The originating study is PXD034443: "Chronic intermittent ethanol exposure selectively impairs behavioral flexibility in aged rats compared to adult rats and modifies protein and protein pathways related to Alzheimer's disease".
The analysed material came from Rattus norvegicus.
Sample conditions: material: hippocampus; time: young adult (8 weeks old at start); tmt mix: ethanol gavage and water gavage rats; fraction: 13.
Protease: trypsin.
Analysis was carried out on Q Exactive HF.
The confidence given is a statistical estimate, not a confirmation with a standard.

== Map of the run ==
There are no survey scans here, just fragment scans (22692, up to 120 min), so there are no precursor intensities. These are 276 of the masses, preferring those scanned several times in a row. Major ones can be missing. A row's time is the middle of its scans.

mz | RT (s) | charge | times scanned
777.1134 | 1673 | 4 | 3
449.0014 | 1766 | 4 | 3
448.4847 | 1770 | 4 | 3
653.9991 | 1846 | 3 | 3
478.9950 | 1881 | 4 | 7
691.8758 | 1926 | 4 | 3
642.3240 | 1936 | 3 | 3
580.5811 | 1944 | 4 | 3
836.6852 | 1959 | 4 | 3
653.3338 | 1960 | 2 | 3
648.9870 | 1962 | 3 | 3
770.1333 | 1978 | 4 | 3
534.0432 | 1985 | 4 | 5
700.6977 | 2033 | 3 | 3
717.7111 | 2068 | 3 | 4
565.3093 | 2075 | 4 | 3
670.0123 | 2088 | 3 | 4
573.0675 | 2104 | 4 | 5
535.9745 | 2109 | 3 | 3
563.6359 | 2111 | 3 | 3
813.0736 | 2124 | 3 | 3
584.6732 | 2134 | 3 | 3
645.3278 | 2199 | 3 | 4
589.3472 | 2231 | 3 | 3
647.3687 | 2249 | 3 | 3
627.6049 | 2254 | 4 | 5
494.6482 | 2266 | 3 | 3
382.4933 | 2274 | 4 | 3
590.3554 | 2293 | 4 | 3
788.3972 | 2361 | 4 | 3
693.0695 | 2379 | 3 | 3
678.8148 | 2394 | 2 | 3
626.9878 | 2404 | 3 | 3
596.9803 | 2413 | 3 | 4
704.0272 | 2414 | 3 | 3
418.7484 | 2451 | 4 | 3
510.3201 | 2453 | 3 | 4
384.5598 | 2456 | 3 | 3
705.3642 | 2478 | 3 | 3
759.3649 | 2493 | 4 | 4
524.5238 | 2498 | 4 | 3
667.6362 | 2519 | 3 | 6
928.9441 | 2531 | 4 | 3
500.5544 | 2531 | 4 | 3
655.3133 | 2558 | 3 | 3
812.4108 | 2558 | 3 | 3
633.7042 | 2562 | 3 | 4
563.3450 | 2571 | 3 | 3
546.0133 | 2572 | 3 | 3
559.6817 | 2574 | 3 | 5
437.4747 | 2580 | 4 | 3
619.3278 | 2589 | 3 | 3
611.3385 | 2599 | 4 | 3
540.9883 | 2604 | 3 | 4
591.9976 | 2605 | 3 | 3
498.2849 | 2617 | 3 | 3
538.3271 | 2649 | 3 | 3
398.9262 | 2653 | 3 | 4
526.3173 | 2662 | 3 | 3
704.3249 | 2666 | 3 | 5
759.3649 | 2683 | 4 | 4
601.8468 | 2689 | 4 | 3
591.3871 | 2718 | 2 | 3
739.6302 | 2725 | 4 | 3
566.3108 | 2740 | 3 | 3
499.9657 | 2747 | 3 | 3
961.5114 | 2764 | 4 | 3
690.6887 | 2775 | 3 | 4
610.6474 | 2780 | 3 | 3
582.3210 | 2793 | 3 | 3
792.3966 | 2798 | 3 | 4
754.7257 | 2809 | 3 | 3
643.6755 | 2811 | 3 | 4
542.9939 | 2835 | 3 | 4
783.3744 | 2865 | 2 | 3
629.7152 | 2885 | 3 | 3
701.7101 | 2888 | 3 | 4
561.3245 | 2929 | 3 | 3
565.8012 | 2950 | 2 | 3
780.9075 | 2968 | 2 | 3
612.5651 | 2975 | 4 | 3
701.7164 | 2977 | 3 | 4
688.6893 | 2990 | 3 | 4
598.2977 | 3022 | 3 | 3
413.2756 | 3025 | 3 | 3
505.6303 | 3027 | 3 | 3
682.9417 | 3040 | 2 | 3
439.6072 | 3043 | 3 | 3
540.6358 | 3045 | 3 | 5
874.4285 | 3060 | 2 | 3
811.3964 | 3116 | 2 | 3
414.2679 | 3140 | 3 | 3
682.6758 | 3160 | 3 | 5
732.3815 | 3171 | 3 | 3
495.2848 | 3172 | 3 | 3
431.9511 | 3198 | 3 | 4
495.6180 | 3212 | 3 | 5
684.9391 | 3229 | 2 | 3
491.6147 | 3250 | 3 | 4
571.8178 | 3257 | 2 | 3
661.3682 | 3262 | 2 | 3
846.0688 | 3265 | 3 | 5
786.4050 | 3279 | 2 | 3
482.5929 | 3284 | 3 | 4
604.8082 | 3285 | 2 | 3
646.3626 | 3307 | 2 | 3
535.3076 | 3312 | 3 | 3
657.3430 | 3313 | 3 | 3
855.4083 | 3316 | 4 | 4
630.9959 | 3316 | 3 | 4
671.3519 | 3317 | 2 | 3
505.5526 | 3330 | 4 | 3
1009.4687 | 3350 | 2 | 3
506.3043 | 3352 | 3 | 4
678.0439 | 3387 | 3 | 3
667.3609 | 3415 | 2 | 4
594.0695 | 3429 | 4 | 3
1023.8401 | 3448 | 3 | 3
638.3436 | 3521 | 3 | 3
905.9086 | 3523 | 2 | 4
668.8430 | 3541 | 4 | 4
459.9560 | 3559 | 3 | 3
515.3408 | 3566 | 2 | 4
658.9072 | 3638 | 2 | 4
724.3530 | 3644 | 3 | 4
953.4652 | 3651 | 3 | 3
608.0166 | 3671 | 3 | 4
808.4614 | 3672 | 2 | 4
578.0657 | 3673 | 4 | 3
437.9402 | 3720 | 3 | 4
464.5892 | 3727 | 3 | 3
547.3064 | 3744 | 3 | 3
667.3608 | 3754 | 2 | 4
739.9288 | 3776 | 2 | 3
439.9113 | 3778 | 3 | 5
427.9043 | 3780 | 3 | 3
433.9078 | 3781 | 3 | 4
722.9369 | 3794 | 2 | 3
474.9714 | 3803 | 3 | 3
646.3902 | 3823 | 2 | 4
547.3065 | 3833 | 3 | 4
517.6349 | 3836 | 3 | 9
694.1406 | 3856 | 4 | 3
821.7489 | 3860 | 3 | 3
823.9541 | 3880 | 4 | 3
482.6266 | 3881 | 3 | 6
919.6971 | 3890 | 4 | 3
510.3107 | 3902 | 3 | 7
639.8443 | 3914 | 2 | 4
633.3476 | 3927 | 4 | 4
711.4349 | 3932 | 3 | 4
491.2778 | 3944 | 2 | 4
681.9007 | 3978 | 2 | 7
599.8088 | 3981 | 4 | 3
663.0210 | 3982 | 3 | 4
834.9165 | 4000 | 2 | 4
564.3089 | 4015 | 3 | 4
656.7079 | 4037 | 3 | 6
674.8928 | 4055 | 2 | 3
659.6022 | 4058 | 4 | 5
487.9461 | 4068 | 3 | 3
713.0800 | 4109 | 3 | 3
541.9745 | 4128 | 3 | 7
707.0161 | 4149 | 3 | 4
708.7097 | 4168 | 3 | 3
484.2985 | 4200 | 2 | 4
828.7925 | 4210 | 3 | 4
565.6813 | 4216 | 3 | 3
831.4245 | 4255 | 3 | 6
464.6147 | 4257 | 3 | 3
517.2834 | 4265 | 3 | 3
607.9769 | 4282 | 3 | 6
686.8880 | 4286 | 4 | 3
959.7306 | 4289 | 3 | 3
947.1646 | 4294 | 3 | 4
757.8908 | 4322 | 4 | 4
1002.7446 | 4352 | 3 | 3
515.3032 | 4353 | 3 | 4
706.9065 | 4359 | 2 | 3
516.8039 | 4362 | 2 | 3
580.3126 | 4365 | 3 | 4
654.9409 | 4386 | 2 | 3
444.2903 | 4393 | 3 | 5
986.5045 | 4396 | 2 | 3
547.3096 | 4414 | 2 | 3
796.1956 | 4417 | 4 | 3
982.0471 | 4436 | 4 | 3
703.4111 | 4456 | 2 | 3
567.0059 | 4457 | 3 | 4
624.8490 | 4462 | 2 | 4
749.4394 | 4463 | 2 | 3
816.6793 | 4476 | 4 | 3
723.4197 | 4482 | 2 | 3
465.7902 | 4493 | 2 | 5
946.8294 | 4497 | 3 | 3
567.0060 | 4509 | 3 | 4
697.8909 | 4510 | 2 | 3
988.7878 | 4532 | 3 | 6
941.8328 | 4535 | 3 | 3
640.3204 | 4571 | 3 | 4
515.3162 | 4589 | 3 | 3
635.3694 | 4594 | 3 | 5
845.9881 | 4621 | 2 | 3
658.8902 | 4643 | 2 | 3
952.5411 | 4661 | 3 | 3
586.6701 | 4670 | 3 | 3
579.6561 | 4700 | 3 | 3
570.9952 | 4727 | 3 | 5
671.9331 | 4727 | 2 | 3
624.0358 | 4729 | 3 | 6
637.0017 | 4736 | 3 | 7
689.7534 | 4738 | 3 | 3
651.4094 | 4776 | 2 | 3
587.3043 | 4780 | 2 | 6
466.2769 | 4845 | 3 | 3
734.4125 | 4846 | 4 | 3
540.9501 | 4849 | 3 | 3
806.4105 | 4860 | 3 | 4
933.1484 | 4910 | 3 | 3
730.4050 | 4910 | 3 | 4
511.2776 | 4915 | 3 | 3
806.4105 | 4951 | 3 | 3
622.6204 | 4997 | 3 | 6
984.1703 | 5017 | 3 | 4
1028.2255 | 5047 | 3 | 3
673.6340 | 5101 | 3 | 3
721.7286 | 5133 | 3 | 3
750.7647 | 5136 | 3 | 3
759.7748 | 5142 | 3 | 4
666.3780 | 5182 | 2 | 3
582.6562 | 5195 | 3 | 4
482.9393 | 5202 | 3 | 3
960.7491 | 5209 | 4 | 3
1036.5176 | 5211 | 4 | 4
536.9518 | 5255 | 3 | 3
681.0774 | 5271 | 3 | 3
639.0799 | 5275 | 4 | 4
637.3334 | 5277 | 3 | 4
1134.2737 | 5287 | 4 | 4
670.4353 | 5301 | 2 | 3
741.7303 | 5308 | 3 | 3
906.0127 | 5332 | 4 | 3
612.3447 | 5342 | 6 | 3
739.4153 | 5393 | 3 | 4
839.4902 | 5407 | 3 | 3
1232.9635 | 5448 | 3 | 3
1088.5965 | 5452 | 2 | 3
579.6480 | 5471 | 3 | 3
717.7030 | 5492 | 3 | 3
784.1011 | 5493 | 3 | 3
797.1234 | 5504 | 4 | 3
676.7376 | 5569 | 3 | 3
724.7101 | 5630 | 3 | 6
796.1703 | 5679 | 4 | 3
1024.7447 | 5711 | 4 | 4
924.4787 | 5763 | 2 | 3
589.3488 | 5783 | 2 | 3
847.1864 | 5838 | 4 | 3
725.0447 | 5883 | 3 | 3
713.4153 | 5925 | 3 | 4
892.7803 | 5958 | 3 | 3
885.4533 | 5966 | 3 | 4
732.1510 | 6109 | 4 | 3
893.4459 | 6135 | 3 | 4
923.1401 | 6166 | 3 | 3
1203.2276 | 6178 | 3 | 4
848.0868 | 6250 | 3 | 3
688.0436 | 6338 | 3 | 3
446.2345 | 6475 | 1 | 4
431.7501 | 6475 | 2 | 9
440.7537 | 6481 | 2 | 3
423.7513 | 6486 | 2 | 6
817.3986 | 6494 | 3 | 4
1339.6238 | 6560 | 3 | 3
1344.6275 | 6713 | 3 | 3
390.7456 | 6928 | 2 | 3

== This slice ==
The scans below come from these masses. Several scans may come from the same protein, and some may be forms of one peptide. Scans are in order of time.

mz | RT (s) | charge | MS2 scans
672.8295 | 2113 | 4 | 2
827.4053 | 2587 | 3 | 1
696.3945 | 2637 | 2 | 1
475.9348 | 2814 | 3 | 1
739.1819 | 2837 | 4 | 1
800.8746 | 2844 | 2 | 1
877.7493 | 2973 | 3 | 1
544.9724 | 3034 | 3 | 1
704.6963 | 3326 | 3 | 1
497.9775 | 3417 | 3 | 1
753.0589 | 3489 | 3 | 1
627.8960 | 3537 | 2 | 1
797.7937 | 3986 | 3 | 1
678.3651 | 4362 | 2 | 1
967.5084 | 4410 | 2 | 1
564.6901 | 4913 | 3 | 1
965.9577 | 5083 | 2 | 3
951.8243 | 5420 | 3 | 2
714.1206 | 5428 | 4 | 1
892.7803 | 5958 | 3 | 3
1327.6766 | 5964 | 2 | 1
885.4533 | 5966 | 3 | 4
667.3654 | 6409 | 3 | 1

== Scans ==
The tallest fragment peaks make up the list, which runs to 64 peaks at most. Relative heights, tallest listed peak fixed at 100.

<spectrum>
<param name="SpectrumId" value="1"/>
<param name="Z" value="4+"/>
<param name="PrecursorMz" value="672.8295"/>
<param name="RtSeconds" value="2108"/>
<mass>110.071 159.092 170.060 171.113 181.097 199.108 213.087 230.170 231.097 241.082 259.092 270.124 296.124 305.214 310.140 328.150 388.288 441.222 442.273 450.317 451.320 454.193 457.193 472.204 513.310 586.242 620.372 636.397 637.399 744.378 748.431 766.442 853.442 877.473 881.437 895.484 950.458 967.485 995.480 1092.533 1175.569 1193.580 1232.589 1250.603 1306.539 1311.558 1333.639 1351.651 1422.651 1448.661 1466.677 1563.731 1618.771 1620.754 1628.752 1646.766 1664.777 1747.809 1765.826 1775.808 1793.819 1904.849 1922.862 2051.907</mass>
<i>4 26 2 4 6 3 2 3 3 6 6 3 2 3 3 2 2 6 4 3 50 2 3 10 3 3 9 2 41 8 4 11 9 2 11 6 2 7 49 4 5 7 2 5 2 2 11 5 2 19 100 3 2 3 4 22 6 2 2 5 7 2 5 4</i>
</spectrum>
Labelled peaks: {"110.071": "immonium H", "159.092": "immonium W", "171.113": "internal PT-CO", "181.097": "internal PT-H2O", "199.108": "internal PT", "213.087": "internal DP", "231.097": "internal TE", "241.082": "internal EE-H2O", "259.092": "internal EE", "305.214": "intact tag", "310.140": "internal PTE-H2O", "328.150": "internal PTE", "441.222": "b5++", "442.273": "b1+", "451.320": "y1+", "457.193": "internal PTEE", "472.204": "internal PTGTD", "513.310": "b2+", "620.372": "y2-NH3+", "637.399": "y2+", "744.378": "b4+", "748.431": "y3-H2O+", "766.442": "y3+", "853.442": "a5+", "877.473": "y4-H2O+", "881.437": "b5+", "895.484": "y4+", "967.485": "a6+", "995.480": "b6+", "1092.533": "b7+", "1175.569": "b8-H2O+", "1193.580": "b8+", "1232.589": "b9-H2O+", "1250.603": "b9+", "1333.639": "b10-H2O+", "1351.651": "b10+", "1448.661": "b11-H2O+", "1466.677": "b11+", "1563.731": "b12+", "1646.766": "b13-H2O+", "1664.777": "b13+", "1765.826": "a14+", "1775.808": "b14-H2O+", "1793.819": "b14+", "1904.849": "b15-H2O+", "1922.862": "b15+", "2051.907": "b16+"}
Suggested sequence: [TMTpro]-HAC[Carbamidomethyl]AHNPTGTDPTEEEWK[TMTpro] 0.99
Source protein: Aspartate aminotransferase, cytoplasmic (Got1, P13221)

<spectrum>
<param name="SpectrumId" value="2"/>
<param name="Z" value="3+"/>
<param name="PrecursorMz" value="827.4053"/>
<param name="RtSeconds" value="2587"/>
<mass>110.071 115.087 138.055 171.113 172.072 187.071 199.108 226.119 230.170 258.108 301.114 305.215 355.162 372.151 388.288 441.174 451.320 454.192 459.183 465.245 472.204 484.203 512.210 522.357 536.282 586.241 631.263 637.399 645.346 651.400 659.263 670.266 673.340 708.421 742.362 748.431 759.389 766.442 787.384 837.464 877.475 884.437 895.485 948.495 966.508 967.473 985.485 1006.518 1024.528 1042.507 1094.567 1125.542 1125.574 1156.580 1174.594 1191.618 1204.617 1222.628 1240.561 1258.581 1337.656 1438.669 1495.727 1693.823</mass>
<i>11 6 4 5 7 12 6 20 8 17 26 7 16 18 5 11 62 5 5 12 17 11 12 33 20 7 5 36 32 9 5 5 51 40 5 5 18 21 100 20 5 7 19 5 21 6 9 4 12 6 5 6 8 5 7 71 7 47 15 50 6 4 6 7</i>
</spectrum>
Against scan 1, the neutral mass is about 208.09 Da lighter. Recurring here: that scan's y1+, y2+, y3+ and y4+. Shifted by that mass: that scan's b4+ to 536.282 (b2+ here), b5+ to 673.340 (b3+ here), b6+ to 787.384 (b4+ here), b7+ to 884.437 (b5+ here), b8+ to 985.485 (b6+ here).
Labelled peaks: {"110.071": "immonium H", "171.113": "internal PT-CO", "199.108": "internal PT", "305.215": "intact tag", "451.320": "y1+", "465.245": "b1+", "472.204": "internal PTGTD", "536.282": "b2+", "637.399": "y2+", "645.346": "a3+", "673.340": "b3+", "748.431": "y3-H2O+", "759.389": "a4+", "766.442": "y3+", "787.384": "b4+", "877.475": "y4-H2O+", "884.437": "b5+", "895.485": "y4+", "967.473": "b6-H2O+", "985.485": "b6+", "1006.518": "y5-H2O+", "1024.528": "y5+", "1042.507": "b7+", "1125.542": "b8-H2O+", "1125.574": "y6+", "1204.617": "y7-H2O+", "1222.628": "y7+", "1240.561": "b9-H2O+", "1258.581": "b9+", "1337.656": "y8+", "1438.669": "b11-H2O+", "1495.727": "y10+", "1693.823": "y12+"}
Suggested sequence: [TMTpro]-C[Carbamidomethyl]AHNPTGTDPTEEEWK[TMTpro] 0.99
Source protein: Aspartate aminotransferase, cytoplasmic (Got1, P13221)

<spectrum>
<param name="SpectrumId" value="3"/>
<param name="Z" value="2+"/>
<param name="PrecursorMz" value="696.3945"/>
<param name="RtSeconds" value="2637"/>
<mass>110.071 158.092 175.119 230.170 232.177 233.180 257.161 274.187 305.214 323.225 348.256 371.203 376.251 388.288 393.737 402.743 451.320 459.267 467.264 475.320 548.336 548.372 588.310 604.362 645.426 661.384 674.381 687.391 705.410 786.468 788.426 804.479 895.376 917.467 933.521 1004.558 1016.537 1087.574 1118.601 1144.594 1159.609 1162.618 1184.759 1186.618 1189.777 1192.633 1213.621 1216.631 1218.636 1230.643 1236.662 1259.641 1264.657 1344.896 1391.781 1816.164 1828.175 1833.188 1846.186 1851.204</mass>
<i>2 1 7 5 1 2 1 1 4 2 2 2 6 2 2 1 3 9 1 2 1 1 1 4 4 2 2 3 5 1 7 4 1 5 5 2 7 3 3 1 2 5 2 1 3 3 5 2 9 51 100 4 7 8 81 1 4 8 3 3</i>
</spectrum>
Labelled peaks: {"158.092": "y1-NH3+", "175.119": "y1+", "257.161": "y2-NH3+", "274.187": "y2+", "305.214": "intact tag", "348.256": "a1+", "371.203": "y3-NH3+", "376.251": "b1+", "459.267": "y4+", "475.320": "b2+", "588.310": "y5+", "604.362": "b3+", "705.410": "b4+", "786.468": "b5-H2O+", "788.426": "y7+", "804.479": "b5+", "917.467": "y8+", "933.521": "b6+", "1004.558": "b7+", "1016.537": "y9+", "1118.601": "b8+", "1391.781": "parent+"}
Suggested sequence: [TMTpro]-AVETVEANVR 0.99
Source protein: Thyrotropin-releasing hormone-degrading ectoenzyme (Trhde, Q10836)

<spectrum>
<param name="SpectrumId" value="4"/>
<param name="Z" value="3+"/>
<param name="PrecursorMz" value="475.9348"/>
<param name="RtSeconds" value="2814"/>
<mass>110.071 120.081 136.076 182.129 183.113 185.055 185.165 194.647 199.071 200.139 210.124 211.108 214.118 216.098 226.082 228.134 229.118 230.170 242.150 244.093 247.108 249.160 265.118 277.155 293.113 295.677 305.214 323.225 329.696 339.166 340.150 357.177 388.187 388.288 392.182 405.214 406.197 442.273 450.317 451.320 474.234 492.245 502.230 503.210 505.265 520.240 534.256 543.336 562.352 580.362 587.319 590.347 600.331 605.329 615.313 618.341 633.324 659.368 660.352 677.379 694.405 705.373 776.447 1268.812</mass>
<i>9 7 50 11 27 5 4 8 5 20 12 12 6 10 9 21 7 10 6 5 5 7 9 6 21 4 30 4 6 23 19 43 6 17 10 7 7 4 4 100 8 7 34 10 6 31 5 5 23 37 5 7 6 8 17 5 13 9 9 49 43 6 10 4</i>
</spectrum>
Labelled peaks: {"136.076": "immonium Y", "200.139": "a2+", "210.124": "b2-H2O+", "211.108": "b2-NH3+", "214.118": "internal VN", "216.098": "internal NE-CO", "226.082": "internal NE-H2O", "228.134": "b2+", "229.118": "internal VE", "244.093": "internal NE", "249.160": "internal YL-CO", "265.118": "internal EY-CO", "277.155": "internal YL", "293.113": "internal EY", "305.214": "intact tag", "339.166": "b3-H2O+", "340.150": "b3-NH3+", "357.177": "b3+", "388.187": "internal EYL-H2O", "392.182": "internal VEY", "406.197": "internal EYL", "451.320": "y1+", "492.245": "a4+", "502.230": "b4-H2O+", "503.210": "b4-NH3+", "505.265": "internal VEYL", "520.240": "b4+", "562.352": "y2-H2O+", "580.362": "y2+", "605.329": "a5+", "615.313": "b5-H2O+", "633.324": "b5+", "677.379": "y3-NH3+", "694.405": "y3+", "776.447": "y4-NH3+"}
Suggested sequence: QVEYLVNEK[TMTpro] 0.99
Source protein: Aspartate aminotransferase, cytoplasmic (Got1, P13221)

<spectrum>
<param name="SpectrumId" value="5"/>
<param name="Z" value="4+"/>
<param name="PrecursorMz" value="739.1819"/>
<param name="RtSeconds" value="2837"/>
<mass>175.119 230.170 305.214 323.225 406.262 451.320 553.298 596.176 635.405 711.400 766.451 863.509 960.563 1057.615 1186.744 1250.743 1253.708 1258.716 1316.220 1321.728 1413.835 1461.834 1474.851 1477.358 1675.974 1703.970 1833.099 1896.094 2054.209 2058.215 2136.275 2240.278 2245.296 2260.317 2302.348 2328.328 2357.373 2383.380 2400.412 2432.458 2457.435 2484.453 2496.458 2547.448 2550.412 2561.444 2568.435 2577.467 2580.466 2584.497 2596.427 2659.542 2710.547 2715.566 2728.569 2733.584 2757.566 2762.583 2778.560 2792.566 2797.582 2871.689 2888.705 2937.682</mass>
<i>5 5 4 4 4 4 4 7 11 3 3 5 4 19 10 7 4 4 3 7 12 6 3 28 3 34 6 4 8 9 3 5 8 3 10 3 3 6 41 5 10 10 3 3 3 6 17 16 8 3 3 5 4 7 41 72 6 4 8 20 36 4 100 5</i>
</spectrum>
Labelled peaks: {"175.119": "y1+", "305.214": "intact tag", "406.262": "b1+", "553.298": "b2+", "766.451": "y7+", "863.509": "y8+", "960.563": "y9+", "1057.615": "y10+", "1186.744": "b6-CH4SO+", "1250.743": "b6+", "1461.834": "y14-NH3+", "1477.358": "parent++", "1703.970": "y16+", "1833.099": "b12-CH4SO+", "2136.275": "y17+", "2484.453": "y21-CH4SO+", "2577.467": "b19-NH3+", "2762.583": "b21-NH3+"}
Suggested sequence: [TMTpro]-TM[Oxidation]PPAK[TMTpro]PQPPARPPPPVLPANR 0.90
Source protein: Programmed cell death 6-interacting protein (Pdcd6ip, Q9QZA2)

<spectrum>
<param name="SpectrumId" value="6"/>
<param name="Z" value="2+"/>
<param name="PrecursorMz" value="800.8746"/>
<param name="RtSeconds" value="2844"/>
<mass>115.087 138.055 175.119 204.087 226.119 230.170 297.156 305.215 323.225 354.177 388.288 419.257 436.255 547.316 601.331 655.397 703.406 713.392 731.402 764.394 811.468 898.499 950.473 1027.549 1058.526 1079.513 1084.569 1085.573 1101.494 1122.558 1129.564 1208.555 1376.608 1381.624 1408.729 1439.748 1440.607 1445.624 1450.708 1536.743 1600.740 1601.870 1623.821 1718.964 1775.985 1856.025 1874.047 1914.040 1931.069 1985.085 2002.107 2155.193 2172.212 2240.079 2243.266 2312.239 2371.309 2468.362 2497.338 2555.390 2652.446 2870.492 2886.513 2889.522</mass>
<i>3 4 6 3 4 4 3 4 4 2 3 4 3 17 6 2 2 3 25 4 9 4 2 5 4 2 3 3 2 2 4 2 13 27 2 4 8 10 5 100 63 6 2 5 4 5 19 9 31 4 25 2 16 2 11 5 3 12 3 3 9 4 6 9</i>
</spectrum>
Labelled peaks: {"175.119": "y1+", "305.215": "intact tag", "436.255": "b1+", "764.394": "b4+", "950.473": "b5+", "1079.513": "b6+", "1101.494": "y9-CH4SO+", "1208.555": "b7+", "1600.740": "parent+"}
Suggested sequence: [TMTpro]-MQAEWEEM[Oxidation]AR 0.90
Source protein: PEX5-related protein (Pex5l, Q925N3)

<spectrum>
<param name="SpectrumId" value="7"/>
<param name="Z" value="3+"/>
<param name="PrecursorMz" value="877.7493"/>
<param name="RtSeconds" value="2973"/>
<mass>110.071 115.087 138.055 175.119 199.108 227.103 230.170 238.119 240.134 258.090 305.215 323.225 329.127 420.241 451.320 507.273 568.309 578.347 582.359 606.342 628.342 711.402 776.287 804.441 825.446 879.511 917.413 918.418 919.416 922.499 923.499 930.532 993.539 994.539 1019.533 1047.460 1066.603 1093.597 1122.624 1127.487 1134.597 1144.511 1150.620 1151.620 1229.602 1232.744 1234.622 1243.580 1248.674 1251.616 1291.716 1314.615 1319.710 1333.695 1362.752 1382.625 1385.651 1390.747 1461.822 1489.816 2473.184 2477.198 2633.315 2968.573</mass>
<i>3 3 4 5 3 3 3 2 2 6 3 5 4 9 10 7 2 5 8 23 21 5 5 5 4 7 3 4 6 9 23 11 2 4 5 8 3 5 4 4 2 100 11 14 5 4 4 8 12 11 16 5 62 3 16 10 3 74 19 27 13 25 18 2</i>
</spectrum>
Labelled peaks: {"305.215": "intact tag", "420.241": "b1+", "451.320": "y1+", "507.273": "b2+", "578.347": "a3+", "582.359": "y2+", "606.342": "b3+", "711.402": "y3+", "804.441": "b5+", "825.446": "y4+", "922.499": "y5+", "993.539": "y6+", "1019.533": "b7+"}
Suggested sequence: [TMTpro]-N[Deamidated]SVPTSQC[Carbamidomethyl]SDPC[Carbamidomethyl]APNEMK[TMTpro] 0.90
Source protein: Metabotropic glutamate receptor 3 (Grm3, P31422)

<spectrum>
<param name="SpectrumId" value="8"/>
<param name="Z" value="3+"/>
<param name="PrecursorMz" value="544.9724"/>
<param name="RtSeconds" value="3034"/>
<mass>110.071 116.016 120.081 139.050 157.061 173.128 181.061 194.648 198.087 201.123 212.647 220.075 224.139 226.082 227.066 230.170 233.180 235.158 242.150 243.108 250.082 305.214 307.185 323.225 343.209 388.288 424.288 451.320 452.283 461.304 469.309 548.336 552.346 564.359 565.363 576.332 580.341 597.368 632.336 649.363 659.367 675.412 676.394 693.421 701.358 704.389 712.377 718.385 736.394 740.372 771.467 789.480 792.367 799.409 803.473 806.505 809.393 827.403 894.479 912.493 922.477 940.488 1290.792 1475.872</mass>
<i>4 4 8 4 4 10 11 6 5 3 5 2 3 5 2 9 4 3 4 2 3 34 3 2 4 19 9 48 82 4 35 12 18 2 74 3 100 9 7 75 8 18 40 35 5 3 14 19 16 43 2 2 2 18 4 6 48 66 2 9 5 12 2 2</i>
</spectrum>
Labelled peaks: {"120.081": "immonium F", "173.128": "internal SL-CO", "201.123": "internal SL", "242.150": "internal LQ", "243.108": "internal QN", "305.214": "intact tag", "424.288": "a1+", "451.320": "y1+", "452.283": "b1+", "548.336": "y2-NH3+", "552.346": "a2+", "565.363": "y2+", "580.341": "b2+", "675.412": "y3-H2O+", "676.394": "y3-NH3+", "693.421": "y3+", "712.377": "a3+", "740.372": "b3+", "789.480": "y4-NH3+", "799.409": "a4+", "806.505": "y4+", "809.393": "b4-H2O+", "827.403": "b4+", "912.493": "a5+", "922.477": "b5-H2O+", "940.488": "b5+"}
Suggested sequence: [TMTpro]-FQC[Carbamidomethyl]SLQNK[TMTpro] 0.99
Source protein: Metabotropic glutamate receptor 3 (Grm3, P31422)

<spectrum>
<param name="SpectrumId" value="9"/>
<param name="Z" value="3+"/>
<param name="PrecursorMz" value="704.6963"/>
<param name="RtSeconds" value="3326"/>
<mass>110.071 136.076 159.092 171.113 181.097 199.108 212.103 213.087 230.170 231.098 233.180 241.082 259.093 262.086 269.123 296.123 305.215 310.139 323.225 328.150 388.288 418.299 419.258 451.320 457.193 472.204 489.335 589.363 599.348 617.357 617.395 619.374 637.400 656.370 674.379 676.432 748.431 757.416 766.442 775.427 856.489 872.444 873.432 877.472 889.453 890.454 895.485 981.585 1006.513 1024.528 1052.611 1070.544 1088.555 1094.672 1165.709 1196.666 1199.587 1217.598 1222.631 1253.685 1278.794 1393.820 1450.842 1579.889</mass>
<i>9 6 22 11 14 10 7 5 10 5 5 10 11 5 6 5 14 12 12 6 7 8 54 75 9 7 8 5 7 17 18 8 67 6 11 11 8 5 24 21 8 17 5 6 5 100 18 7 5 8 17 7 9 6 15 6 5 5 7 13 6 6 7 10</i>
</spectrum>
Against scan 2, the neutral mass is about 368.13 Da lighter. Shared peaks include scan 2's y1+, y2+, y3+, y4+, y5+ and y7+. Moved by the same mass: scan 2's b4+ to 419.258 (b1+ here), b6+ to 617.357 (b3+ here), b7+ to 674.379 (b4+ here), b9+ to 890.454 (b6+ here).
Labelled peaks: {"159.092": "immonium W", "171.113": "internal PT-CO", "181.097": "internal PT-H2O", "199.108": "internal PT", "213.087": "internal DP", "231.098": "internal TE", "241.082": "internal EE-H2O", "259.093": "internal EE", "305.215": "intact tag", "310.139": "internal PTE-H2O", "328.150": "internal PTE", "419.258": "b1+", "451.320": "y1+", "457.193": "internal PTEE", "472.204": "internal PTGTD", "589.363": "a3+", "599.348": "b3-H2O+", "617.357": "b3+", "637.400": "y2+", "656.370": "b4-H2O+", "674.379": "b4+", "748.431": "y3-H2O+", "757.416": "b5-H2O+", "766.442": "y3+", "775.427": "b5+", "872.444": "b6-H2O+", "873.432": "b6-NH3+", "877.472": "y4-H2O+", "890.454": "b6+", "895.485": "y4+", "1006.513": "y5-H2O+", "1024.528": "y5+", "1070.544": "b8-H2O+", "1088.555": "b8+", "1199.587": "b9-H2O+", "1217.598": "b9+", "1222.631": "y7+"}
Suggested sequence: [TMTpro]-NPTGTDPTEEEWK[TMTpro] 0.99
Source protein: Aspartate aminotransferase, cytoplasmic (Got1, P13221)

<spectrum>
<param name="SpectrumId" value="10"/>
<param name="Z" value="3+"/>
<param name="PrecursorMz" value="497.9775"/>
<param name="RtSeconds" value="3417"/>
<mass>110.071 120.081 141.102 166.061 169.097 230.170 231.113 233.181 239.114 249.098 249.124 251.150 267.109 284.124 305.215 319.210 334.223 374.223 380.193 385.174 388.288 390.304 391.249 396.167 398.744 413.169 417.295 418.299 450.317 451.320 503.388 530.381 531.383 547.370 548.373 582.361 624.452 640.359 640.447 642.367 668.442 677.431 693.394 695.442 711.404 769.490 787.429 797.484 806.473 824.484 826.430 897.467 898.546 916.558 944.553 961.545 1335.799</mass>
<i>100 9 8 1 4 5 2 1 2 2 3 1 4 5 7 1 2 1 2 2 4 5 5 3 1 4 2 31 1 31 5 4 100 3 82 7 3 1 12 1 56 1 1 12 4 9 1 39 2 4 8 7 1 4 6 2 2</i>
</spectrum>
Labelled peaks: {"110.071": "immonium H", "120.081": "immonium F", "239.114": "internal HE-CO", "249.098": "internal HE-H2O", "251.150": "internal LH", "267.109": "internal HE", "305.215": "intact tag", "380.193": "internal LHE", "390.304": "a1+", "418.299": "b1+", "451.320": "y1+", "503.388": "a2+", "531.383": "b2+", "548.373": "y2+", "640.447": "a3+", "668.442": "b3+", "677.431": "y3-H2O+", "695.442": "y3+", "769.490": "a4+", "797.484": "b4+", "806.473": "y4-H2O+", "824.484": "y4+", "916.558": "a5+", "944.553": "b5+", "961.545": "y5+"}
Suggested sequence: [TMTpro]-LLHEFPK[TMTpro] 0.99
Source protein: Phospholipid-transporting ATPase (Atp11c, D3ZFC5)

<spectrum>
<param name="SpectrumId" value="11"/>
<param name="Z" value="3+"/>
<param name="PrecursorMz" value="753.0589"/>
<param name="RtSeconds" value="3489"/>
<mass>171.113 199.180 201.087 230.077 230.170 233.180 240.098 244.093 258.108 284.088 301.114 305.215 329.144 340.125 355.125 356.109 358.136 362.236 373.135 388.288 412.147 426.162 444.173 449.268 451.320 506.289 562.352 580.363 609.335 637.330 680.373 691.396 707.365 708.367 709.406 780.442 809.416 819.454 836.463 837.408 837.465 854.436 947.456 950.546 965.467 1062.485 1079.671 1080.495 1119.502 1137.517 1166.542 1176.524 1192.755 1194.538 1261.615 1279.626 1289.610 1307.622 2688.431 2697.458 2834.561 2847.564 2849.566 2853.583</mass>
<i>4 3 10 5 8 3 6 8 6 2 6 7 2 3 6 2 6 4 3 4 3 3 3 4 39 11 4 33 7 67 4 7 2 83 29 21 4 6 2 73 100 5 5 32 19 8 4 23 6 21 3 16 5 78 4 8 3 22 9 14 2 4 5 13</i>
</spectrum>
Labelled peaks: {"171.113": "internal GL", "201.087": "internal AE", "230.077": "internal DGG", "240.098": "internal EQ-H2O", "244.093": "internal QD", "258.108": "internal EQ", "301.114": "internal QDG", "305.215": "intact tag", "329.144": "internal AEQ", "355.125": "internal EQD-H2O", "358.136": "internal QDGG", "362.236": "b1+", "373.135": "internal EQD", "444.173": "internal AEQD", "449.268": "b2+", "451.320": "y1+", "506.289": "b3+", "562.352": "y2-H2O+", "580.363": "y2+", "609.335": "a4+", "637.330": "b4+", "680.373": "a5+", "691.396": "y3-H2O+", "708.367": "b5+", "709.406": "y3+", "780.442": "y4+", "809.416": "a6+", "819.454": "y5-H2O+", "837.408": "b6+", "837.465": "y5+", "947.456": "b7-H2O+", "950.546": "y6+", "965.467": "b7+", "1062.485": "b8-H2O+", "1080.495": "b8+", "1119.502": "b9-H2O+", "1137.517": "b9+", "1166.542": "a10+", "1176.524": "b10-H2O+", "1194.538": "b10+", "1279.626": "a11+", "1289.610": "b11-H2O+", "1307.622": "b11+"}
Suggested sequence: [TMTpro]-GSGMAEQDGGLIGAEEK[TMTpro] 0.99
Source protein: Amyloid beta precursor like protein 2 (Aplp2, P15943)

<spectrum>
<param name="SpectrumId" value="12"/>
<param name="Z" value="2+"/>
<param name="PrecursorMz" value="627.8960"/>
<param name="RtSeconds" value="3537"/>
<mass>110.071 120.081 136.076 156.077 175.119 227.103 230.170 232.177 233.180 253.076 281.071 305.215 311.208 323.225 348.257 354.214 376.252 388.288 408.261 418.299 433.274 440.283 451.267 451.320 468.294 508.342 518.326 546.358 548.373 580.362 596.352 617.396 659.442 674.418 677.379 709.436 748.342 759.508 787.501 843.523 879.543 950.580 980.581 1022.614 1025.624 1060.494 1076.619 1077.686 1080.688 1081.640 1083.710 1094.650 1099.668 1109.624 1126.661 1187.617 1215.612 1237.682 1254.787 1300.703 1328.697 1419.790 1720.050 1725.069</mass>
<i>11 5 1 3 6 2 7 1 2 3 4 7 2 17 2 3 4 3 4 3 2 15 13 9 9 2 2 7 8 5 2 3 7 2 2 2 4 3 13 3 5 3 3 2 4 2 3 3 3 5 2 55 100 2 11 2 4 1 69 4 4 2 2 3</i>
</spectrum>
Labelled peaks: {"175.119": "y1+", "305.215": "intact tag", "348.257": "a1+", "354.214": "y3-NH3+", "376.252": "b1+", "433.274": "b2+", "451.267": "y4-NH3+", "468.294": "y4+", "546.358": "b3+", "596.352": "y5+", "659.442": "b4+", "709.436": "y6+", "759.508": "a5+", "787.501": "b5+", "879.543": "y8+", "1254.787": "parent+"}
Suggested sequence: [TMTpro]-AGLLQPPVR 0.99
Source protein: Cell division cycle and apoptosis regulator protein 1 (Ccar1, D4A2P1)

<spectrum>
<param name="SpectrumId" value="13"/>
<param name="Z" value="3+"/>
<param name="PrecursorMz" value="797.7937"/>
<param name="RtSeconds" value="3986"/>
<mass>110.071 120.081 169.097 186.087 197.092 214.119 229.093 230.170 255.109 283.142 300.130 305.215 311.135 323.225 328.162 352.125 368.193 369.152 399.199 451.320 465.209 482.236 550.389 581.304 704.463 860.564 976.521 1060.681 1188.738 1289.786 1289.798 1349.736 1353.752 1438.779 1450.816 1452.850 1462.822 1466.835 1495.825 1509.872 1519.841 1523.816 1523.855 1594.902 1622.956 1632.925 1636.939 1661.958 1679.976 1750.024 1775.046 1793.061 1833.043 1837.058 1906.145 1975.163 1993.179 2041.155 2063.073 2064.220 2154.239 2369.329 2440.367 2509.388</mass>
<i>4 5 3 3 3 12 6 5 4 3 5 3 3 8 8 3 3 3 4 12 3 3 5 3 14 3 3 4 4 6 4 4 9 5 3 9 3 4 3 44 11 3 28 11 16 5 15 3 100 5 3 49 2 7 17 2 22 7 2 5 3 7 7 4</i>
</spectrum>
Labelled peaks: -
Suggested sequence: unidentified

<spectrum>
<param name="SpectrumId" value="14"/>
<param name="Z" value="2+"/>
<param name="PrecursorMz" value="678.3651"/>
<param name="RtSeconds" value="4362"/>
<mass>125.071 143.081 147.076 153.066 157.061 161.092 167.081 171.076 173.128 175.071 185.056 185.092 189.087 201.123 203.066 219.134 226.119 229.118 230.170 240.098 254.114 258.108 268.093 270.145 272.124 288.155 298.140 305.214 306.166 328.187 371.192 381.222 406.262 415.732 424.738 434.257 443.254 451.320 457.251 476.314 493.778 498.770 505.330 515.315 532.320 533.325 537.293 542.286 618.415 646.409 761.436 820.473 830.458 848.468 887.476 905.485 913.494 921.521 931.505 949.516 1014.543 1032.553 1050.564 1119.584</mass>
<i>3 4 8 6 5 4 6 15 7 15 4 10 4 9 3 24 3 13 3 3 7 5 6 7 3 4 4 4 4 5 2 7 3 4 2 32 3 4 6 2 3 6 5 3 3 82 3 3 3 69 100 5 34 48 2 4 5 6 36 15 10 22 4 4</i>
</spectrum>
Labelled peaks: {"147.076": "internal SS-CO", "157.061": "internal SS-H2O", "161.092": "internal ST-CO", "171.076": "internal ST-H2O", "175.071": "internal SS", "185.056": "internal DS-H2O", "189.087": "internal ST", "201.123": "y2-H2O+", "203.066": "internal DS", "219.134": "y2+", "229.118": "internal LD", "288.155": "y3-H2O+", "305.214": "intact tag", "306.166": "y3+", "328.187": "internal VLD", "406.262": "a1+", "434.257": "b1+", "505.330": "a2+", "515.315": "b2-H2O+", "533.325": "b2+", "618.415": "a3+", "646.409": "b3+", "761.436": "b4+", "820.473": "a5+", "830.458": "b5-H2O+", "848.468": "b5+", "921.521": "a6+", "931.505": "b6-H2O+", "949.516": "b6+", "1032.553": "b7-H2O+", "1050.564": "b7+", "1119.584": "b8-H2O+"}
Suggested sequence: [TMTpro]-EVLDSTTSSL 0.99
Source protein: Metabotropic glutamate receptor 3 (Grm3, P31422)

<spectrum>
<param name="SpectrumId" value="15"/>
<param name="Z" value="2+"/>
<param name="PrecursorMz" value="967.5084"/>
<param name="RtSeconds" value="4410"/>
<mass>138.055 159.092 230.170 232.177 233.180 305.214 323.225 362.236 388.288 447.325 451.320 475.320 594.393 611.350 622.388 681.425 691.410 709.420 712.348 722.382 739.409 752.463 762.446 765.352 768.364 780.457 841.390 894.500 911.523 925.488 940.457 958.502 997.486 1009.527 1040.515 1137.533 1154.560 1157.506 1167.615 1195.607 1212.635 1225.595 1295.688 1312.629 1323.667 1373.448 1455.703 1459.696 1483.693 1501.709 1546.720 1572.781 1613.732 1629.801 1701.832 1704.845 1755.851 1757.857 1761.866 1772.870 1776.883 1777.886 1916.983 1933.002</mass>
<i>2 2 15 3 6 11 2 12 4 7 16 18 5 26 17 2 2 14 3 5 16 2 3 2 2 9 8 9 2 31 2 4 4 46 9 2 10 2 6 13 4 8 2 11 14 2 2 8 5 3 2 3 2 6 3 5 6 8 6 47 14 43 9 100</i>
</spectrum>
Labelled peaks: {"159.092": "immonium W", "305.214": "intact tag", "362.236": "b1+", "447.325": "a2+", "451.320": "y1+", "475.320": "b2+", "594.393": "a3+", "611.350": "y2+", "622.388": "b3+", "681.425": "a4+", "691.410": "b4-H2O+", "709.420": "b4+", "722.382": "y3-NH3+", "739.409": "y3+", "752.463": "a5+", "762.446": "b5-H2O+", "780.457": "b5+", "894.500": "b6+", "925.488": "y4+", "958.502": "parent-H2O++", "1009.527": "b7+", "1040.515": "y5+", "1137.533": "y6-NH3+", "1154.560": "y6+", "1167.615": "a8+", "1195.607": "b8+", "1225.595": "y7+", "1312.629": "y8+", "1323.667": "b9+", "1455.703": "a10+", "1459.696": "y9+", "1483.693": "b10+", "1572.781": "y10+"}
Suggested sequence: [TMTpro]-GLFSANDWQC[Carbamidomethyl]K[TMTpro] 0.99
Source protein: Zinc finger Ran-binding domain-containing protein 2 (Zranb2, O35986)

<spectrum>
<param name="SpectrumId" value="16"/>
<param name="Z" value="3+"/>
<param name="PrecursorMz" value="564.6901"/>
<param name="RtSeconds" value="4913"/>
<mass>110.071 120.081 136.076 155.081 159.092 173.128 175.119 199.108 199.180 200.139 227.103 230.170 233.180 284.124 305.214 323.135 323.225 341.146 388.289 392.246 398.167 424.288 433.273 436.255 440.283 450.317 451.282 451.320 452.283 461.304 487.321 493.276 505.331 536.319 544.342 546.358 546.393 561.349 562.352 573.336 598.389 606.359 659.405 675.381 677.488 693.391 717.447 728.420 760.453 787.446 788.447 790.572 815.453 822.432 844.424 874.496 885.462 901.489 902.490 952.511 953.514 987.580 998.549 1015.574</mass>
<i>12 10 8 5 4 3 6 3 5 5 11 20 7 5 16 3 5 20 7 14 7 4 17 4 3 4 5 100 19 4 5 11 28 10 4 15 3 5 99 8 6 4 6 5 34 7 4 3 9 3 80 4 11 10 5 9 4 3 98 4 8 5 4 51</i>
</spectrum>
Labelled peaks: {"155.081": "internal GP", "199.108": "internal PE-CO", "227.103": "internal PE", "284.124": "internal GPE", "305.214": "intact tag", "323.135": "internal PEN-H2O", "341.146": "internal PEN", "392.246": "b1+", "398.167": "internal GPEN", "451.320": "y1+", "487.321": "b2-H2O+", "505.331": "b2+", "544.342": "b3-H2O+", "546.393": "y2-H2O+", "562.352": "b3+", "659.405": "b4+", "677.488": "y3+", "760.453": "a5+", "788.447": "b5+", "790.572": "y4+", "874.496": "a6+", "885.462": "b6-NH3+", "902.490": "b6+", "987.580": "a7+", "998.549": "b7-NH3+", "1015.574": "b7+"}
Suggested sequence: [TMTpro]-SLGPENLLLK[TMTpro] 0.99
Source protein: Phospholipid-transporting ATPase (Atp11c, D3ZFC5)

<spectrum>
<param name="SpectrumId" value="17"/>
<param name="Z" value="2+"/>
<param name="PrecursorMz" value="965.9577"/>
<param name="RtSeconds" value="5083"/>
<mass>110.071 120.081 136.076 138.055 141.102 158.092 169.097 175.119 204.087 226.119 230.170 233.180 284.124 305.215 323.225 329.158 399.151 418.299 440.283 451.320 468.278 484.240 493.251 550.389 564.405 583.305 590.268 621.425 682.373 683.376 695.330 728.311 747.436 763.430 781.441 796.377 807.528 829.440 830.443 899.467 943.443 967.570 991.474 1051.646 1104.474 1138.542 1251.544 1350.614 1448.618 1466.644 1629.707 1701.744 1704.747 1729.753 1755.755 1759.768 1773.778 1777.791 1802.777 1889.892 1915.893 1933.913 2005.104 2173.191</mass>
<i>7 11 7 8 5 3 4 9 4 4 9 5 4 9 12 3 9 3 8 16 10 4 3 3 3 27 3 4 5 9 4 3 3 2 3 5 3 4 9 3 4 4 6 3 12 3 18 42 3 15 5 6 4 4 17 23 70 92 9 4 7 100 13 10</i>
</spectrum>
Labelled peaks: {"120.081": "immonium F", "136.076": "immonium Y", "158.092": "y1-NH3+", "175.119": "y1+", "305.215": "intact tag", "329.158": "y3-NH3+", "440.283": "a1+", "468.278": "b1+", "493.251": "y4+", "583.305": "b2+", "590.268": "y5-NH3+", "682.373": "b3+", "829.440": "b4+"}
Suggested sequence: [TMTpro]-YDVFC[Carbamidomethyl]FTSNFNGR 0.90
Source protein: Hyaluronan and proteoglycan link protein 1 (Hapln1, P03994)

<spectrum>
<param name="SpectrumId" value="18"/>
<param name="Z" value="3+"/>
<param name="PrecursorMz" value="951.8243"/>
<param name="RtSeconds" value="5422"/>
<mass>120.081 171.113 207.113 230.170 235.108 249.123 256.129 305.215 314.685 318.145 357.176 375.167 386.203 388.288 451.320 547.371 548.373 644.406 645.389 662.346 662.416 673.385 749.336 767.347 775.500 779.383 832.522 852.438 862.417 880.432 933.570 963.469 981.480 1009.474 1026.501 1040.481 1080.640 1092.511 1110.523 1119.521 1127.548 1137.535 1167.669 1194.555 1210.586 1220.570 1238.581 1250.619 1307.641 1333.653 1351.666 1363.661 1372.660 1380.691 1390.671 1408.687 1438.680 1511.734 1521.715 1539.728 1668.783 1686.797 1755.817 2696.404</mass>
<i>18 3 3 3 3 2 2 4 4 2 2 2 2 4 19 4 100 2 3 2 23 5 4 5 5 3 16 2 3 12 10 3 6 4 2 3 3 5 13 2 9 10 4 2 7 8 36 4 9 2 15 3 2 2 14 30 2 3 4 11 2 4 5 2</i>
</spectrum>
Labelled peaks: {"120.081": "immonium F", "171.113": "a2+", "207.113": "internal FS-CO", "235.108": "internal FS", "249.123": "internal FT", "256.129": "b3+", "305.215": "intact tag", "357.176": "b4+", "375.167": "internal TWS", "386.203": "internal TGLN", "451.320": "y1+", "548.373": "y2+", "644.406": "y3-H2O+", "645.389": "y3-NH3+", "662.416": "y3+", "749.336": "b7-H2O+", "767.347": "b7+", "775.500": "y4+", "832.522": "y5+", "852.438": "a8+", "862.417": "b8-H2O+", "880.432": "b8+", "933.570": "y6+", "963.469": "b9-H2O+", "981.480": "b9+", "1080.640": "y7+", "1092.511": "b10-H2O+", "1110.523": "b10+", "1167.669": "y8+", "1210.586": "a11+", "1220.570": "b11-H2O+", "1238.581": "b11+", "1333.653": "b12-H2O+", "1351.666": "b12+", "1380.691": "a13+", "1390.671": "b13-H2O+", "1408.687": "b13+", "1511.734": "a14+", "1521.715": "b14-H2O+", "1539.728": "b14+", "1668.783": "b15-H2O+", "1686.797": "b15+", "1755.817": "b16-H2O+"}
Suggested sequence: TPGTWSHITEQIGMFSFTGLNPK[TMTpro] 0.99
Source protein: Aspartate aminotransferase, cytoplasmic (Got1, P13221)

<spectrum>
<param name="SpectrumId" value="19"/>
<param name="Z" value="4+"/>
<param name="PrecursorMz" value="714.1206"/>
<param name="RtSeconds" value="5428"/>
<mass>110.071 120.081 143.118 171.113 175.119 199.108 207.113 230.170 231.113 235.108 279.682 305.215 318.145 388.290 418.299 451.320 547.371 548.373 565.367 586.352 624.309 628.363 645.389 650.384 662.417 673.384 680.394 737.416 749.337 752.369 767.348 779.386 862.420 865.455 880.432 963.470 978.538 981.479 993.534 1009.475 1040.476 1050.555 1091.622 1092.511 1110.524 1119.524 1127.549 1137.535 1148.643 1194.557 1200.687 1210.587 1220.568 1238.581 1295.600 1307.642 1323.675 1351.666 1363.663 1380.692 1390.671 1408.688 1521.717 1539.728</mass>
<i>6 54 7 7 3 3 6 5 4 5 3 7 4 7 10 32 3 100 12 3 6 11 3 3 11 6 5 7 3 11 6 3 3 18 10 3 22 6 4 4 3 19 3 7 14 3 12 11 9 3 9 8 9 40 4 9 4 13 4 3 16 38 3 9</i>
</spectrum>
Same neutral mass as scan 18, in a different charge state and at about the same time. Recurring here: that scan's b10+, b11+, b12+, b13+, b14+, y1+, y2+ and y3+.
Labelled peaks: {"110.071": "immonium H", "120.081": "immonium F", "171.113": "a2+", "199.108": "b2+", "207.113": "internal FS-CO", "235.108": "internal FS", "305.215": "intact tag", "451.320": "y1+", "548.373": "y2+", "645.389": "y3-NH3+", "662.417": "y3+", "749.337": "b7-H2O+", "767.348": "b7+", "862.420": "b8-H2O+", "880.432": "b8+", "963.470": "b9-H2O+", "981.479": "b9+", "1092.511": "b10-H2O+", "1110.524": "b10+", "1210.587": "a11+", "1220.568": "b11-H2O+", "1238.581": "b11+", "1323.675": "a12+", "1351.666": "b12+", "1380.692": "a13+", "1390.671": "b13-H2O+", "1408.688": "b13+", "1521.717": "b14-H2O+", "1539.728": "b14+"}
Suggested sequence: TPGTWSHITEQIGMFSFTGLNPK[TMTpro] 0.99
Source protein: Aspartate aminotransferase, cytoplasmic (Got1, P13221)

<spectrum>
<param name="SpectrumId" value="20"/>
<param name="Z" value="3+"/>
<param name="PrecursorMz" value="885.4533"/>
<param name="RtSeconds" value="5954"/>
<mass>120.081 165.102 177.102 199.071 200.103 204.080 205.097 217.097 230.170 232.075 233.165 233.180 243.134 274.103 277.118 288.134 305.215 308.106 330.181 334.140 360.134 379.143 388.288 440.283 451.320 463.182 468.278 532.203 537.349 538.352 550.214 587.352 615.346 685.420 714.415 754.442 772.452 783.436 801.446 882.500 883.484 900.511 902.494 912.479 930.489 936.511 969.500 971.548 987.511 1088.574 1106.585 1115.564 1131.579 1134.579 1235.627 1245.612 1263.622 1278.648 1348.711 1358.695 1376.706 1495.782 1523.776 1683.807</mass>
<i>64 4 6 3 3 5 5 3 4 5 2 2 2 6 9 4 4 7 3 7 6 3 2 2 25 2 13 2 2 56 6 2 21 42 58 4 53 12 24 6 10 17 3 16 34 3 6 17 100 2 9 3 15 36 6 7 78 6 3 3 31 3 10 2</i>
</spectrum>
Labelled peaks: {"120.081": "immonium F", "177.102": "internal GF-CO", "200.103": "internal AQ", "204.080": "internal C[Carbamidomethyl]A-CO", "205.097": "internal GF", "232.075": "internal C[Carbamidomethyl]A", "243.134": "internal EL", "274.103": "internal SEG", "277.118": "internal FE", "305.215": "intact tag", "308.106": "internal FC[Carbamidomethyl]", "334.140": "internal EGF", "360.134": "internal C[Carbamidomethyl]AQ", "379.143": "internal FC[Carbamidomethyl]A", "440.283": "a1+", "451.320": "y1+", "463.182": "internal EGFE", "468.278": "b1+", "538.352": "y2+", "587.352": "a2+", "615.346": "b2+", "685.420": "y3+", "714.415": "b3+", "754.442": "y4-H2O+", "772.452": "y4+", "783.436": "b4-H2O+", "801.446": "b4+", "882.500": "y5-H2O+", "883.484": "y5-NH3+", "900.511": "y5+", "902.494": "a5+", "912.479": "b5-H2O+", "930.489": "b5+", "969.500": "b6-H2O+", "971.548": "y6+", "987.511": "b6+", "1106.585": "a7+", "1131.579": "y7+", "1134.579": "b7+", "1235.627": "a8+", "1245.612": "b8-H2O+", "1263.622": "b8+", "1278.648": "y8+", "1348.711": "a9+", "1358.695": "b9-H2O+", "1376.706": "b9+", "1495.782": "a10+", "1523.776": "b10+", "1683.807": "b11+"}
Suggested sequence: [TMTpro]-YFVSEGFELFC[Carbamidomethyl]AQSFSK[TMTpro] 0.99
Source protein: Aspartate aminotransferase, cytoplasmic (Got1, P13221)

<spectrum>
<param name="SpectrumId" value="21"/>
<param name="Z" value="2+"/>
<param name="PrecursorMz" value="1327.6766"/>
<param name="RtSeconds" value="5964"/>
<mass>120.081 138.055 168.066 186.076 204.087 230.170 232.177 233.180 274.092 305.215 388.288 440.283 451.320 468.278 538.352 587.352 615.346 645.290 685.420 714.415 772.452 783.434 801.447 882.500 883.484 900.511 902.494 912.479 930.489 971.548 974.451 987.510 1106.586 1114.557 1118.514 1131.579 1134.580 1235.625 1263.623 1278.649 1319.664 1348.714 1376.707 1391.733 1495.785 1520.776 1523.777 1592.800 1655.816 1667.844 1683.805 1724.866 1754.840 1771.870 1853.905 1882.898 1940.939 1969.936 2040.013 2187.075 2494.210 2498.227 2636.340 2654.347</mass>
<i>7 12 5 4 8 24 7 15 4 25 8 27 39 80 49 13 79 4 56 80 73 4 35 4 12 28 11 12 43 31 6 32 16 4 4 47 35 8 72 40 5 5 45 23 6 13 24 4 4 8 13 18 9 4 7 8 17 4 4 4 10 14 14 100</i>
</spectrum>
Same neutral mass as scan 20, at another charge and at about the same time. Recurring here: scan 20's y1+, y2+, y3+, y4+, y5+, y6+, y7+ and y8+.
Labelled peaks: {"120.081": "immonium F", "305.215": "intact tag", "440.283": "a1+", "451.320": "y1+", "468.278": "b1+", "538.352": "y2+", "587.352": "a2+", "615.346": "b2+", "685.420": "y3+", "714.415": "b3+", "772.452": "y4+", "783.434": "b4-H2O+", "801.447": "b4+", "882.500": "y5-H2O+", "883.484": "y5-NH3+", "900.511": "y5+", "902.494": "a5+", "912.479": "b5-H2O+", "930.489": "b5+", "971.548": "y6+", "987.510": "b6+", "1106.586": "a7+", "1114.557": "y7-NH3+", "1131.579": "y7+", "1134.580": "b7+", "1235.625": "a8+", "1263.623": "b8+", "1278.649": "y8+", "1348.714": "a9+", "1376.707": "b9+", "1391.733": "y9+", "1495.785": "a10+", "1520.776": "y10+", "1523.777": "b10+", "1655.816": "a11+", "1667.844": "y11+", "1683.805": "b11+", "1724.866": "y12+", "1754.840": "b12+", "1853.905": "y13+", "1882.898": "b13+", "1940.939": "y14+", "1969.936": "b14+", "2040.013": "y15+", "2187.075": "y16+", "2654.347": "parent+"}
Suggested sequence: [TMTpro]-YFVSEGFELFC[Carbamidomethyl]AQSFSK[TMTpro] 0.99
Source protein: Aspartate aminotransferase, cytoplasmic (Got1, P13221)

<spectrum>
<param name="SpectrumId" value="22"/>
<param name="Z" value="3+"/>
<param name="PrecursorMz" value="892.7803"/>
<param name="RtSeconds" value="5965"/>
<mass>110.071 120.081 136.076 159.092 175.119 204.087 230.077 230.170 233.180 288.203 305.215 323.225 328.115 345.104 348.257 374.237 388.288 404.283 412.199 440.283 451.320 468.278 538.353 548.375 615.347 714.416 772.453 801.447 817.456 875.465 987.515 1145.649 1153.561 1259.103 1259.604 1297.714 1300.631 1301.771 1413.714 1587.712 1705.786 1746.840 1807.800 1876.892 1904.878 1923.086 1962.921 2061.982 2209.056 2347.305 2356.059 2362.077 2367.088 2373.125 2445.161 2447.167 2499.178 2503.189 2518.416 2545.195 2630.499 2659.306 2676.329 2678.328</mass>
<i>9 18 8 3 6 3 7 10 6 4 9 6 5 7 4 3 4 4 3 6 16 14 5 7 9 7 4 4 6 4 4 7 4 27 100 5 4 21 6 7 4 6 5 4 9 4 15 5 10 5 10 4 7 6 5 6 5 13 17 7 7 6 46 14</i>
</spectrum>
Labelled peaks: -
Suggested sequence: no reliable match

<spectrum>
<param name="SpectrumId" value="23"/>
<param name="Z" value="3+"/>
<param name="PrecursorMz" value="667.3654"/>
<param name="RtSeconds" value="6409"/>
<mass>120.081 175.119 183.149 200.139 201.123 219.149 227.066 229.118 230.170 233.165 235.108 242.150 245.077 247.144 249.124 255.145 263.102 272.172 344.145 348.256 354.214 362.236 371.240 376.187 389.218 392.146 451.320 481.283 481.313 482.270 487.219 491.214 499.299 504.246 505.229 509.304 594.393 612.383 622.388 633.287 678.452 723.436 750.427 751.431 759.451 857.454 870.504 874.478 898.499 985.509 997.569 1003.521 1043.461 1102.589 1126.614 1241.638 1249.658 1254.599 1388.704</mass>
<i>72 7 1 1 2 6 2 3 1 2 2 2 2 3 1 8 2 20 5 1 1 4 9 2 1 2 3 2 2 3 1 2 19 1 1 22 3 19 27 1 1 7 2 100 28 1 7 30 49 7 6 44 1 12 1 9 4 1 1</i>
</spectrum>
Labelled peaks: {"120.081": "immonium F", "175.119": "y1+", "201.123": "internal VE-CO", "219.149": "internal FV-CO", "227.066": "internal ED-H2O", "229.118": "internal VE", "235.108": "internal DF-CO", "242.150": "internal IQ", "245.077": "internal ED", "247.144": "internal FV", "255.145": "y2-NH3+", "263.102": "internal DF", "272.172": "y2+", "344.145": "internal VED", "354.214": "y3-NH3+", "362.236": "b1+", "371.240": "y3+", "376.187": "internal EFV", "389.218": "internal FIQ", "392.146": "internal EDF", "481.313": "a2+", "482.270": "y4-NH3+", "491.214": "internal FVED", "499.299": "y4+", "504.246": "internal DFIQ", "505.229": "internal EFVE", "509.304": "b2+", "594.393": "a3+", "612.383": "y5+", "622.388": "b3+", "723.436": "a4+", "751.431": "b4+", "759.451": "y6+", "857.454": "y7-NH3+", "870.504": "a5+", "874.478": "y7+", "898.499": "b5+", "985.509": "y8-H2O+", "997.569": "b6+", "1003.521": "y8+", "1102.589": "y9+", "1126.614": "b7+", "1241.638": "b8+", "1249.658": "y10+", "1388.704": "b9+"}
Suggested sequence: [TMTpro]-GFLEFVEDFIQVPR 0.99
Source protein: RNA-binding protein FXR1 (Fxr1, Q5XI81)

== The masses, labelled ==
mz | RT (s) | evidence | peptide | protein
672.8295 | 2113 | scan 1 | [TMTpro]-HAC[Carbamidomethyl]AHNPTGTDPTEEEWK[TMTpro] | Got1
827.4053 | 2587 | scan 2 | [TMTpro]-C[Carbamidomethyl]AHNPTGTDPTEEEWK[TMTpro] | Got1
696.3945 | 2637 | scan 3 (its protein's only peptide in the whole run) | [TMTpro]-AVETVEANVR | Trhde (rests on one peptide)
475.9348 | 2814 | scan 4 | QVEYLVNEK[TMTpro] | Got1
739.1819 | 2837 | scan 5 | [TMTpro]-TM[Oxidation]PPAK[TMTpro]PQPPARPPPPVLPANR | Pdcd6ip
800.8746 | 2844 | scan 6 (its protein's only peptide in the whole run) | [TMTpro]-MQAEWEEM[Oxidation]AR | Pex5l (rests on one peptide)
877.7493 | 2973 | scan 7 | [TMTpro]-N[Deamidated]SVPTSQC[Carbamidomethyl]SDPC[Carbamidomethyl]APNEMK[TMTpro] | Grm3
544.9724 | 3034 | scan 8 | [TMTpro]-FQC[Carbamidomethyl]SLQNK[TMTpro] | Grm3
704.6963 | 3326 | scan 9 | [TMTpro]-NPTGTDPTEEEWK[TMTpro] | Got1
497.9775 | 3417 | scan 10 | [TMTpro]-LLHEFPK[TMTpro] | Atp11c
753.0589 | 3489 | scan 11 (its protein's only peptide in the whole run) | [TMTpro]-GSGMAEQDGGLIGAEEK[TMTpro] | Aplp2 (rests on one peptide)
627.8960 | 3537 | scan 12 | [TMTpro]-AGLLQPPVR | Ccar1
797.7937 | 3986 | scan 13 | unlabelled | -
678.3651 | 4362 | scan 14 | [TMTpro]-EVLDSTTSSL | Grm3
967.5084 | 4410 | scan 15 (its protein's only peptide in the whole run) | [TMTpro]-GLFSANDWQC[Carbamidomethyl]K[TMTpro] | Zranb2 (rests on one peptide)
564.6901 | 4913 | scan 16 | [TMTpro]-SLGPENLLLK[TMTpro] | Atp11c
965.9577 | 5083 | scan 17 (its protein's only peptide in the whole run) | [TMTpro]-YDVFC[Carbamidomethyl]FTSNFNGR | Hapln1 (rests on one peptide)
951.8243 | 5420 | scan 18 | TPGTWSHITEQIGMFSFTGLNPK[TMTpro] | Got1
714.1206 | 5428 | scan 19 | TPGTWSHITEQIGMFSFTGLNPK[TMTpro] | Got1
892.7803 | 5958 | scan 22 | unlabelled | -
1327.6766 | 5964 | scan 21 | [TMTpro]-YFVSEGFELFC[Carbamidomethyl]AQSFSK[TMTpro] | Got1
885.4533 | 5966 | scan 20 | [TMTpro]-YFVSEGFELFC[Carbamidomethyl]AQSFSK[TMTpro] | Got1
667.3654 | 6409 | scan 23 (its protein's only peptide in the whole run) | [TMTpro]-GFLEFVEDFIQVPR | Fxr1 (rests on one peptide)

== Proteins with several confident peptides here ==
- Scans 1, 2, 4, 9, 18, 19, 20 and 21: 6 peptides of Aspartate aminotransferase, cytoplasmic (Got1, P13221). These scans cover residues 190-207, 243-259 and 347-378 of its 413 residues.
- Scans 7, 8 and 14: 3 peptides of Metabotropic glutamate receptor 3 (Grm3, P31422). These scans cover residues 359-366, 502-519 and 870-879 of its 879 residues.
- Scans 10 and 16: 2 peptides of Phospholipid-transporting ATPase (Atp11c, D3ZFC5). These scans cover residues 238-247 and 726-732 of its 1151 residues.